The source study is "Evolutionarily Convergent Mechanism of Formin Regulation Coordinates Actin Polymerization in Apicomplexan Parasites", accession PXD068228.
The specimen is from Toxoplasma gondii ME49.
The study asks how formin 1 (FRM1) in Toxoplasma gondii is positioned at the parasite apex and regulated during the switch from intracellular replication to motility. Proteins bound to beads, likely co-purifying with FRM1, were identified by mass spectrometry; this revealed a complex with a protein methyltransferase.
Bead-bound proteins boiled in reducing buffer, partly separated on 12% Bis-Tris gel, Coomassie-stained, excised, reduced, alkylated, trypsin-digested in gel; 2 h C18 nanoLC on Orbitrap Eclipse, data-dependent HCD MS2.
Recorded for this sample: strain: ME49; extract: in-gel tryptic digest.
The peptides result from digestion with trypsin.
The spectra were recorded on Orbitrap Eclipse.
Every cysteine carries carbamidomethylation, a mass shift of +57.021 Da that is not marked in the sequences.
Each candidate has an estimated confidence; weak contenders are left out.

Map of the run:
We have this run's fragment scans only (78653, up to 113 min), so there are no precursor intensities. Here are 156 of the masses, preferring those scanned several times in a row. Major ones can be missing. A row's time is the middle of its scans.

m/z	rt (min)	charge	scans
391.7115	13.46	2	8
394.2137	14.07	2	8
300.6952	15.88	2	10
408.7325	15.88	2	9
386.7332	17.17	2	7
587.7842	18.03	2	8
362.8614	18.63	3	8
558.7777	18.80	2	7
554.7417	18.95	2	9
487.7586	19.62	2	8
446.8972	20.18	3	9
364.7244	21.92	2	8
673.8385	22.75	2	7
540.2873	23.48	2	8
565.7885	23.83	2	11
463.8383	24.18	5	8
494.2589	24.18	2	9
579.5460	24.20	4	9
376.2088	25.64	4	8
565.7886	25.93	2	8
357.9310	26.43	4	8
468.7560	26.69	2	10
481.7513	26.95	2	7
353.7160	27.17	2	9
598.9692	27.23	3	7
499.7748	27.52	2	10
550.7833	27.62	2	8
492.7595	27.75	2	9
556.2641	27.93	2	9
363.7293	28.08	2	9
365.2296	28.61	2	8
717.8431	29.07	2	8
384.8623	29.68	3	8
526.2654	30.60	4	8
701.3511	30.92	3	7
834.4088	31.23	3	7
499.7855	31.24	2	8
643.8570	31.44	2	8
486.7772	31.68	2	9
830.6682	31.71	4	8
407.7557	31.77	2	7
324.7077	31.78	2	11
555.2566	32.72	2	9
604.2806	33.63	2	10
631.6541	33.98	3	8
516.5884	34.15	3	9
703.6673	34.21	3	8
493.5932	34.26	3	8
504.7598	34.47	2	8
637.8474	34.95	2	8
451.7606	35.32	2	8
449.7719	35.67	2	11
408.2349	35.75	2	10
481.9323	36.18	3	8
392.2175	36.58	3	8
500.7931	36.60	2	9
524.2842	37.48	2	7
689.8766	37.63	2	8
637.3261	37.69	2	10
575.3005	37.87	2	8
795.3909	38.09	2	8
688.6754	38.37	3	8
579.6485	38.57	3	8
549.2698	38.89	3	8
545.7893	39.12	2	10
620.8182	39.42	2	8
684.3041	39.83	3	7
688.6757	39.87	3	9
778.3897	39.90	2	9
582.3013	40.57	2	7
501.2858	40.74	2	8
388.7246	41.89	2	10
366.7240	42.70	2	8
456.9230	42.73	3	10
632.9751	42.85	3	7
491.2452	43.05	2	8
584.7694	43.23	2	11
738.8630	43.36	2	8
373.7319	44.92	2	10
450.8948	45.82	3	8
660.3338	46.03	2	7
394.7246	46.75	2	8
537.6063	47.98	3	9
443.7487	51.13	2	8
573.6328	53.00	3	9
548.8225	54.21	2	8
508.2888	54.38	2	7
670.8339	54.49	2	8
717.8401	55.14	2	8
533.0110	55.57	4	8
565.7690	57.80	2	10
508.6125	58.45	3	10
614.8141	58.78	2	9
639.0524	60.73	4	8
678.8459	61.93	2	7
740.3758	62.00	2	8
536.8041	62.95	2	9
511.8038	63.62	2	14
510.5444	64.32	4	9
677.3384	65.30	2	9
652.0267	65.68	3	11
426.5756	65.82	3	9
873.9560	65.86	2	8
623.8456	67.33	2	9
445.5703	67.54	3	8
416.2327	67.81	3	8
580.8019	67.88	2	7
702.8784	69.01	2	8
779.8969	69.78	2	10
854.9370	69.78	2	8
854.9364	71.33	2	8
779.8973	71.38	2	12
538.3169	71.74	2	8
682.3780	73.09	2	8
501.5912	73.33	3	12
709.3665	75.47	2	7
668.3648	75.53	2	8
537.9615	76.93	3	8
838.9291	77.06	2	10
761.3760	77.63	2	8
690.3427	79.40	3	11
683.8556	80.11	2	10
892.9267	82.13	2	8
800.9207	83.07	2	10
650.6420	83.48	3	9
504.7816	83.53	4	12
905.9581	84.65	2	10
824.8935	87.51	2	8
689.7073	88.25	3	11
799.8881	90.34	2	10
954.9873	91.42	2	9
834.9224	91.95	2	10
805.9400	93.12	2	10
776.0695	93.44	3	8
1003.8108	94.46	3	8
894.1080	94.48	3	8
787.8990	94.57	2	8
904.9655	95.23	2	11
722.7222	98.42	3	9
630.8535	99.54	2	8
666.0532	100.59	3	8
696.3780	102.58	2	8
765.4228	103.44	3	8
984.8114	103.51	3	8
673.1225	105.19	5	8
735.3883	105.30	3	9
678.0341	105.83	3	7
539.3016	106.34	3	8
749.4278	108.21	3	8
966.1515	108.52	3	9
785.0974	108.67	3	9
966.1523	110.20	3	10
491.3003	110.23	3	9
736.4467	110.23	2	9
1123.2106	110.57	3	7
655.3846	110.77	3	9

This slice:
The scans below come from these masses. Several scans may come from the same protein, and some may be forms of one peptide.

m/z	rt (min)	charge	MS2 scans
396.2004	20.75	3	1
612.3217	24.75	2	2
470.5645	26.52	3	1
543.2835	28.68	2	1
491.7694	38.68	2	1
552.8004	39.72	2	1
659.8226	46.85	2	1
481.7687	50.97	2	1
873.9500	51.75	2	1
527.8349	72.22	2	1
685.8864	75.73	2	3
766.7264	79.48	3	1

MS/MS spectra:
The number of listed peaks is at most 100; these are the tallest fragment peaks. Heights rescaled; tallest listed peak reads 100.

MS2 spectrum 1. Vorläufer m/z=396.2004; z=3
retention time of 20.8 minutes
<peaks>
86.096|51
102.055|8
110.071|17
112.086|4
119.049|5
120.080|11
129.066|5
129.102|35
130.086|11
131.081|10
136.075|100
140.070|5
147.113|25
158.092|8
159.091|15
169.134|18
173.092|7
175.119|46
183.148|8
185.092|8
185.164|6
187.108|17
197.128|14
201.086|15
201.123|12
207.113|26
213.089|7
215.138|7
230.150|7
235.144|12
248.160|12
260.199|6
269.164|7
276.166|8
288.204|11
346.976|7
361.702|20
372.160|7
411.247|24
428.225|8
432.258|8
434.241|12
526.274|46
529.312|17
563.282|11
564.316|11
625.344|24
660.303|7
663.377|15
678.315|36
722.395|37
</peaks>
Peptide: YAETPVDVHR
Posterior probability: 0.99
Competing matches: -
Source protein: Sulfite exporter TauE/SafE protein (TGME49_311220, S8ERU4)
Peak assignments:
ion	m/z
y1	175.119
y3	411.247
y4	526.274
y5	625.344
y6	722.395
y6^2+	361.702
y1-NH3	158.092
a2	207.113
internal-PV-CO	169.134
internal-AE-CO	173.092
internal-PV	197.128
internal-AE	201.086
immonium E	102.055
immonium H	110.071
immonium R-NH3	112.086
immonium Y	136.075

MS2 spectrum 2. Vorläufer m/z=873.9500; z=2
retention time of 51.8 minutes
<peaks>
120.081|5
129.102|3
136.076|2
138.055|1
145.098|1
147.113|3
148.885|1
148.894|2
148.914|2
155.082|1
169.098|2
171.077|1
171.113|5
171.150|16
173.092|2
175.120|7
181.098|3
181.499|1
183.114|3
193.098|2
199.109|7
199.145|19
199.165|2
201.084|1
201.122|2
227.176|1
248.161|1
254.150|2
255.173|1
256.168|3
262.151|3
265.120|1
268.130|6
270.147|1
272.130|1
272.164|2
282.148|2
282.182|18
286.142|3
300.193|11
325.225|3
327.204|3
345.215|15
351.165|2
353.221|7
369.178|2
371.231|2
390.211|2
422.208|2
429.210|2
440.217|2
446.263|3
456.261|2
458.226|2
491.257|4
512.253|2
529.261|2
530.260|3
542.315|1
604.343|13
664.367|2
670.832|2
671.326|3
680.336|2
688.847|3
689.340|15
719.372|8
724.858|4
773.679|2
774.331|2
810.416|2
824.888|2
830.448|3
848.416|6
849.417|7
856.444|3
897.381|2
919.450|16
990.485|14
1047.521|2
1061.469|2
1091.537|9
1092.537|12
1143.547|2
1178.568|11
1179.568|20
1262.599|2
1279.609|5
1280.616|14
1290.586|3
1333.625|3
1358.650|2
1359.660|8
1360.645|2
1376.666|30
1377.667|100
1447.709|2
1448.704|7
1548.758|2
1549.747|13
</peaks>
Peptide: VVTAPTSTAAEDLTQSR
Posterior probability: 0.99
Competing matches: -
Source protein: Sulfite exporter TauE/SafE protein (TGME49_311220, S8ERU4)
Peak assignments:
ion	m/z
y1	175.120
y2	262.151
y3	390.211
y4	491.257
y5	604.343
y6	719.372
y7	848.416
y8	919.450
y9	990.485
y10	1091.537
y11	1178.568
y12	1279.609
y13	1376.666
y14	1447.709
y15	1548.758
b2	199.145
b3	300.193
b4	371.231
b12	1143.547
y12-NH3	1262.599
y13-H2O	1358.650
b3-H2O	282.182
b4-H2O	353.221
a2	171.150
internal-PTS-H2O	268.130
internal-TAP	270.147
internal-PTS	286.142
internal-DLTQ	458.226
internal-PTSTAA	529.261
y10 isotope	1092.537

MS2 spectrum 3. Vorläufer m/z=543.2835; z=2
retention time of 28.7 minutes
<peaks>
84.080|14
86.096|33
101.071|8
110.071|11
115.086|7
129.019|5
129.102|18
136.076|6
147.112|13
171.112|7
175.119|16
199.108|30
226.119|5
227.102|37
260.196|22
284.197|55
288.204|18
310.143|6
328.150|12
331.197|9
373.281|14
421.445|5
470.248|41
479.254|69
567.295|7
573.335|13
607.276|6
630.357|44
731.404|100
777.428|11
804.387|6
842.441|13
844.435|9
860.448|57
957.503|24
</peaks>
Peptide: GAPETGGVELR
Posterior probability: 0.99
Competing matches: -
Source protein: Sulfite exporter TauE/SafE protein (TGME49_311220, S8ERU4)
Peak assignments:
ion	m/z
y1	175.119
y2	288.204
y5	573.335
y6	630.357
y7	731.404
y8	860.448
y9	957.503
y9^2+	479.254
b3	226.119
y8-H2O	842.441
y9-H2O^2+	470.248
a2	101.071
internal-PE-CO	199.108
internal-PE	227.102
internal-PET-H2O	310.143
internal-PET	328.150
immonium L/I	86.096

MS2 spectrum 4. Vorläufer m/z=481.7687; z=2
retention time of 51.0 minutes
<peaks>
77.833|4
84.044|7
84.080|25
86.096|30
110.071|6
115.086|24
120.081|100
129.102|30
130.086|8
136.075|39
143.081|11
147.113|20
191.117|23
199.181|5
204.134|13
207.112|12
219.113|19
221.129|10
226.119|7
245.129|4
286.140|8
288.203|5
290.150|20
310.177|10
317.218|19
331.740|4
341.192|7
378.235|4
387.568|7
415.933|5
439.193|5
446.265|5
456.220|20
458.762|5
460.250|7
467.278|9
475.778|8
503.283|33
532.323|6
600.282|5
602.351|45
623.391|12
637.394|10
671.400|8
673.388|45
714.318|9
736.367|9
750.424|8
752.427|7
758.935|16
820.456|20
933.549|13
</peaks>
Peptide: AAFAVGELGK
Posterior probability: 0.99
Competing matches: -
Source protein: Sulfite exporter TauE/SafE protein (TGME49_311220, S8ERU4)
Peak assignments:
ion	m/z
y1	147.113
y2	204.134
y3	317.218
y4	446.265
y5	503.283
y6	602.351
y7	673.388
y8	820.456
b2	143.081
b3	290.150
y1-H2O	129.102
y1-NH3	130.086
a2	115.086
internal-AF-CO	191.117
internal-AF	219.113
internal-VGE	286.140
immonium E-H2O	84.044
immonium K-NH3	84.080
immonium L/I	86.096
immonium F	120.081

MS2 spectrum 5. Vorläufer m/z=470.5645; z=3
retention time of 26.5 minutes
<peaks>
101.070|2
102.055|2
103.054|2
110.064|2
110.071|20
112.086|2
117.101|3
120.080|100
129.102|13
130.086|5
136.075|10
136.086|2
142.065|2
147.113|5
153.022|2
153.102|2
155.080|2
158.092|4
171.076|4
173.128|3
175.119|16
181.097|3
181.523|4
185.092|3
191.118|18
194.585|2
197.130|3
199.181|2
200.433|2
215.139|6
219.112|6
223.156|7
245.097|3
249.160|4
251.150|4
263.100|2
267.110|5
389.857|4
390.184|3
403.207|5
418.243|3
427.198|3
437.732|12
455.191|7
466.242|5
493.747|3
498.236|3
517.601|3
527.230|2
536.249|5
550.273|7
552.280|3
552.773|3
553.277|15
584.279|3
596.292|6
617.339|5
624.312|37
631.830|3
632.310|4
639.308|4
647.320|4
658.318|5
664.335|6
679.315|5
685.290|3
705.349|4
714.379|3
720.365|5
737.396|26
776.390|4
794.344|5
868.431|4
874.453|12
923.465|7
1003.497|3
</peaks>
Peptide: FASTEHLASYQR
Posterior probability: 0.99
Competing matches: -
Source protein: Sulfite exporter TauE/SafE protein (TGME49_311220, S8ERU4)
Peak assignments:
ion	m/z
y1	175.119
y3	466.242
y4	553.277
y5	624.312
y6	737.396
y7	874.453
y7^2+	437.732
y8	1003.497
y9^2+	552.773
y10^2+	596.292
b2	219.112
y1-NH3	158.092
y4-NH3	536.249
y6-NH3	720.365
a2	191.118
parent^2+	705.349
internal-HL-CO	223.156
internal-HL	251.150
internal-EH	267.110
internal-STEH	455.191
immonium Q	101.070
immonium E	102.055
immonium H	110.071
immonium R-NH3	112.086
immonium F	120.080
immonium Y	136.075

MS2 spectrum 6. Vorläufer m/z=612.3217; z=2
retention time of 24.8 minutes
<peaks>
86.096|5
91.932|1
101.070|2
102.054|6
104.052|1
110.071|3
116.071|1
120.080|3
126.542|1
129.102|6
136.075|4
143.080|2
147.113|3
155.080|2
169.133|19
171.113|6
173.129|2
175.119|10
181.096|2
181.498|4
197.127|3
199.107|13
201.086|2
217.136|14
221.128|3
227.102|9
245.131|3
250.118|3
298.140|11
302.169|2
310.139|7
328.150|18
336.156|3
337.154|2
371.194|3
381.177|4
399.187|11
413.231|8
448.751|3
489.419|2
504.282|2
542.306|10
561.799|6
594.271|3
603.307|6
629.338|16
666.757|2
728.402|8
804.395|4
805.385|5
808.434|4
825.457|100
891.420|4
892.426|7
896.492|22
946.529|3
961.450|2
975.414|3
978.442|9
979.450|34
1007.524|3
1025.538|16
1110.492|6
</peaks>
Peptide: TPEAPVSPAQAR
Posterior probability: 0.99
Competing matches: -
Source protein: Sulfite exporter TauE/SafE protein (TGME49_311220, S8ERU4)
Peak assignments:
ion	m/z
y1	175.119
y5	542.306
y6	629.338
y7	728.402
y8	825.457
y8^2+	413.231
y9	896.492
y9^2+	448.751
y10	1025.538
y11^2+	561.799
b2	199.107
b3	328.150
b4	399.187
y8-NH3	808.434
y10-H2O	1007.524
b2-H2O	181.096
b3-H2O	310.139
b4-H2O	381.177
b10-NH3	961.450
a2	171.113
a4	371.194
internal-PV-CO	169.133
internal-PV	197.127
internal-EA	201.086
internal-PE	227.102
internal-PEA	298.140
immonium Q	101.070
immonium E	102.054

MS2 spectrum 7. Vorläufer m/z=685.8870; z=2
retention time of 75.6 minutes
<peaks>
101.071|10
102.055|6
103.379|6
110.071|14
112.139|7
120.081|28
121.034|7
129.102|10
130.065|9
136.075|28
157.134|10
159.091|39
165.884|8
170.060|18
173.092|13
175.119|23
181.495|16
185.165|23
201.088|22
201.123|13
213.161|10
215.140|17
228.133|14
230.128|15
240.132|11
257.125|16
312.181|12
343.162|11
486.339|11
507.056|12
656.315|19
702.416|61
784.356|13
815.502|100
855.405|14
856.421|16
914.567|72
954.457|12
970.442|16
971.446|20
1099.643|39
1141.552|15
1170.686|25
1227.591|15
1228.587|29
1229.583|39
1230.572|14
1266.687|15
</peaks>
Peptide: AEAGQVLSEVVLR
Posterior probability: 0.99
Competing matches: -
Source protein: Ubiquitin interaction motif family protein (TGME49_223960, A0A125YXU8)
Peak assignments:
ion	m/z
y1	175.119
y4	486.339
y6	702.416
y7	815.502
y8	914.567
y10	1099.643
y11	1170.686
b2	201.088
a2	173.092
internal-AGQ	257.125
immonium Q	101.071
immonium E	102.055

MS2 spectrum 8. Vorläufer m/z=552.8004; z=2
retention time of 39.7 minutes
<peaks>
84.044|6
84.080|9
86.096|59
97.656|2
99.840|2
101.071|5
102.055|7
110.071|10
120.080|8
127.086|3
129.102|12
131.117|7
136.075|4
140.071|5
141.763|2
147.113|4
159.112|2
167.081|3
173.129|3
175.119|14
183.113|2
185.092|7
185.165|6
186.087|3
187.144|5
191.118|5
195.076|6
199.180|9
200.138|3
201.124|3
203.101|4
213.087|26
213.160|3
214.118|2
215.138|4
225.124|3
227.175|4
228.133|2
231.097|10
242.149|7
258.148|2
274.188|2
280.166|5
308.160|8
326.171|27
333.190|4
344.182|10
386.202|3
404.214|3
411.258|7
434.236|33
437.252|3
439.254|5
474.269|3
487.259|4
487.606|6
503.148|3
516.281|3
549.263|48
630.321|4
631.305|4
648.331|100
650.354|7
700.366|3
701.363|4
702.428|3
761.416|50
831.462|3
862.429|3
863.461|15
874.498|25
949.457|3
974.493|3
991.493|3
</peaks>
Peptide: ETLIVDTSAR
Posterior probability: 0.99
Competing matches: -
Source protein: Sulfite exporter TauE/SafE protein (TGME49_311220, S8ERU4)
Peak assignments:
ion	m/z
y1	175.119
y3	333.190
y4	434.236
y5	549.263
y6	648.331
y7	761.416
y8	874.498
b2	231.097
b3	344.182
y6-H2O	630.321
y6-NH3	631.305
b2-H2O	213.087
b3-H2O	326.171
b4-H2O	439.254
a1	102.055
a2	203.101
internal-IV-CO	185.165
internal-TL-CO	187.144
internal-LI-CO	199.180
internal-IV	213.160
internal-TL	215.138
internal-LI	227.175
immonium E-H2O	84.044
immonium L/I	86.096

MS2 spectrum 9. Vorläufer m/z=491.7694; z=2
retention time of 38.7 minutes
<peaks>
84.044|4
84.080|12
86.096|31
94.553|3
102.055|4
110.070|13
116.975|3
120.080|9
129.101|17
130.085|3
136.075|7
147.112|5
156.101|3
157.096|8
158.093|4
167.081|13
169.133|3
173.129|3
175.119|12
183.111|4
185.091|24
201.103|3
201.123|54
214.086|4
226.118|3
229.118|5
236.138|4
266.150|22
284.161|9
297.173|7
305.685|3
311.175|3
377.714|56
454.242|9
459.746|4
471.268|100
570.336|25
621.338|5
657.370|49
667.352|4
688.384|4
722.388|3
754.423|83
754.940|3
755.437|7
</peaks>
Peptide: DIPSVPQAR
Posterior probability: 0.99
Competing matches: -
Source protein: Sulfite exporter TauE/SafE protein (TGME49_311220, S8ERU4)
Peak assignments:
ion	m/z
y1	175.119
y4	471.268
y4^2+	236.138
y5	570.336
y6	657.370
y7	754.423
y7^2+	377.714
b2	229.118
y1-NH3	158.093
y4-NH3	454.242
a2	201.123
internal-PS-CO	157.096
internal-PS-H2O	167.081
internal-PS	185.091
internal-PQ	226.118
internal-PSV-H2O	266.150
internal-PSV	284.161
immonium Q-NH3	84.044
immonium L/I	86.096

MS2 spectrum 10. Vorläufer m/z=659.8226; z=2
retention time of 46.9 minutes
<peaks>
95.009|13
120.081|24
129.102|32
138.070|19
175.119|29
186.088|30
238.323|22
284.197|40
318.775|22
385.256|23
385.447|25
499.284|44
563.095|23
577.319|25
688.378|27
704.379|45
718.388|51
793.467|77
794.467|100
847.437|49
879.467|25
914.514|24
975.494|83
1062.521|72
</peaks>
Peptide: GGAASGAEGFEPLR
Posterior probability: 0.99
Competing matches: -
Source protein: Sulfite exporter TauE/SafE protein (TGME49_311220, S8ERU4)
Peak assignments:
ion	m/z
y1	175.119
y3	385.256
y6	718.388
y7	847.437
y9	975.494
y10	1062.521
b3	186.088
immonium F	120.081

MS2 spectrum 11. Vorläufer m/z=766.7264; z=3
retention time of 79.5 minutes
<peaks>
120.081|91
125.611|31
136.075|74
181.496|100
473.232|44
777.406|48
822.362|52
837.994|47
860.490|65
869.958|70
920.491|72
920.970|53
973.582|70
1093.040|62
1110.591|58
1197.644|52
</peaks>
Peptide: LSEETGQENLSHLSLDLTGVR
Posterior probability: 0.90
Competing matches: -
Source protein: Sulfite exporter TauE/SafE protein (TGME49_311220, S8ERU4)
Peak assignments:
ion	m/z
y8	860.490
y9	973.582
y11	1197.644
y14^2+	777.406
y16^2+	869.958
y17^2+	920.491
y20^2+	1093.040

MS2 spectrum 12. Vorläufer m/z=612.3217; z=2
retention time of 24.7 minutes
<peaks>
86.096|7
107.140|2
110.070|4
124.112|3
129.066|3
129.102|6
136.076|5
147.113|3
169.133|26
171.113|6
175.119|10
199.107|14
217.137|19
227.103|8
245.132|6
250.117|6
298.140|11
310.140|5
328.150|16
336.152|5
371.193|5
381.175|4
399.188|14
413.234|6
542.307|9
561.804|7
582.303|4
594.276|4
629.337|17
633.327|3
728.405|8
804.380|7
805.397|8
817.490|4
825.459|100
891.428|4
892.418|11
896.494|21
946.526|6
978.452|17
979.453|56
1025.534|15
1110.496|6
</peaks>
The same precursor as scan 6 and at about the same time. The peaks in common include scan 6's y5, y6, y7, y8, y8^2+, y9, y10 and y11^2+.
Peptide: TPEAPVSPAQAR
Posterior probability: 0.99
Competing matches: -
Source protein: Sulfite exporter TauE/SafE protein (TGME49_311220, S8ERU4)
Peak assignments:
ion	m/z
y1	175.119
y5	542.307
y6	629.337
y7	728.405
y8	825.459
y8^2+	413.234
y9	896.494
y10	1025.534
y11^2+	561.804
b2	199.107
b3	328.150
b4	399.188
b3-H2O	310.140
b4-H2O	381.175
a2	171.113
a4	371.193
internal-PE	227.103
internal-PEA	298.140

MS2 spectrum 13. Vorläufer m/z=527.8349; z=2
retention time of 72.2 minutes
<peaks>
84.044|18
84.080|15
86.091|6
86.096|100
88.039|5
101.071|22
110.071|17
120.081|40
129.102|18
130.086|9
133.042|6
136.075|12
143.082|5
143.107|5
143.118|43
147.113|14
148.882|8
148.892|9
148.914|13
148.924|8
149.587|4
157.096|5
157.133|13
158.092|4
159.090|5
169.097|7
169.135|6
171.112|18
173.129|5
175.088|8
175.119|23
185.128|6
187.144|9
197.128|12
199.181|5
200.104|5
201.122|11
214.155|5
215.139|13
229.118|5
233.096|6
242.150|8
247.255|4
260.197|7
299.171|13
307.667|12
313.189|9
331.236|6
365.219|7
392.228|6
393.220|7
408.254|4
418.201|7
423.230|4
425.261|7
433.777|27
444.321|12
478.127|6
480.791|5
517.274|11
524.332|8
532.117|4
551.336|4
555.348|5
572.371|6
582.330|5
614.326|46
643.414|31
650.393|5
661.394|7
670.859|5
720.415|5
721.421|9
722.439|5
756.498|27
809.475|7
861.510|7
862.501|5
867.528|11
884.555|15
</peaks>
Peptide: GIQIAQLALK
Posterior probability: 0.99
Competing matches: -
Source protein: Ubiquitin interaction motif family protein (TGME49_223960, A0A125YXU8)
Peak assignments:
ion	m/z
y1	147.113
y2	260.197
y3	331.236
y4	444.321
y5	572.371
y6	643.414
y7	756.498
y8	884.555
b2	171.112
b3	299.171
y1-H2O	129.102
y1-NH3	130.086
y5-NH3	555.348
y8-NH3	867.528
a2	143.118
internal-QIA	313.189
immonium Q-NH3	84.044
immonium K-NH3	84.080
immonium L/I	86.096
immonium Q	101.071

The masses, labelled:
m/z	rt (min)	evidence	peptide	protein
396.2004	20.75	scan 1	YAETPVDVHR	Sulfite exporter TauE/SafE protein (S8ERU4)
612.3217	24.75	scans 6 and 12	TPEAPVSPAQAR	Sulfite exporter TauE/SafE protein (S8ERU4)
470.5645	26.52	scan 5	FASTEHLASYQR	Sulfite exporter TauE/SafE protein (S8ERU4)
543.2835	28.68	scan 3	GAPETGGVELR	Sulfite exporter TauE/SafE protein (S8ERU4)
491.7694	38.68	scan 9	DIPSVPQAR	Sulfite exporter TauE/SafE protein (S8ERU4)
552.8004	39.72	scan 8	ETLIVDTSAR	Sulfite exporter TauE/SafE protein (S8ERU4)
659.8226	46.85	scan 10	GGAASGAEGFEPLR	Sulfite exporter TauE/SafE protein (S8ERU4)
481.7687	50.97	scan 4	AAFAVGELGK	Sulfite exporter TauE/SafE protein (S8ERU4)
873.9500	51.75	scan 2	VVTAPTSTAAEDLTQSR	Sulfite exporter TauE/SafE protein (S8ERU4)
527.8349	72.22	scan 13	GIQIAQLALK	Ubiquitin interaction motif family protein (A0A125YXU8)
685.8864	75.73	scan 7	AEAGQVLSEVVLR	Ubiquitin interaction motif family protein (A0A125YXU8)
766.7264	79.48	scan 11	LSEETGQENLSHLSLDLTGVR	Sulfite exporter TauE/SafE protein (S8ERU4)

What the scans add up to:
- Scans 1, 2, 3, 4, 5, 6, 8, 9, 10, 11 and 12: 10 peptides of Sulfite exporter TauE/SafE protein (TGME49_311220, S8ERU4). These scans cover residues 177-186, 260-271, 407-423, 427-435, 455-465, 903-916, 1157-1168, 1197-1206, 1357-1366 and 1425-1445 of its 1632 residues.
- Scans 7 and 13: 2 peptides of Ubiquitin interaction motif family protein (TGME49_223960, A0A125YXU8). These scans cover residues 90-99 and 174-186 of its 388 residues.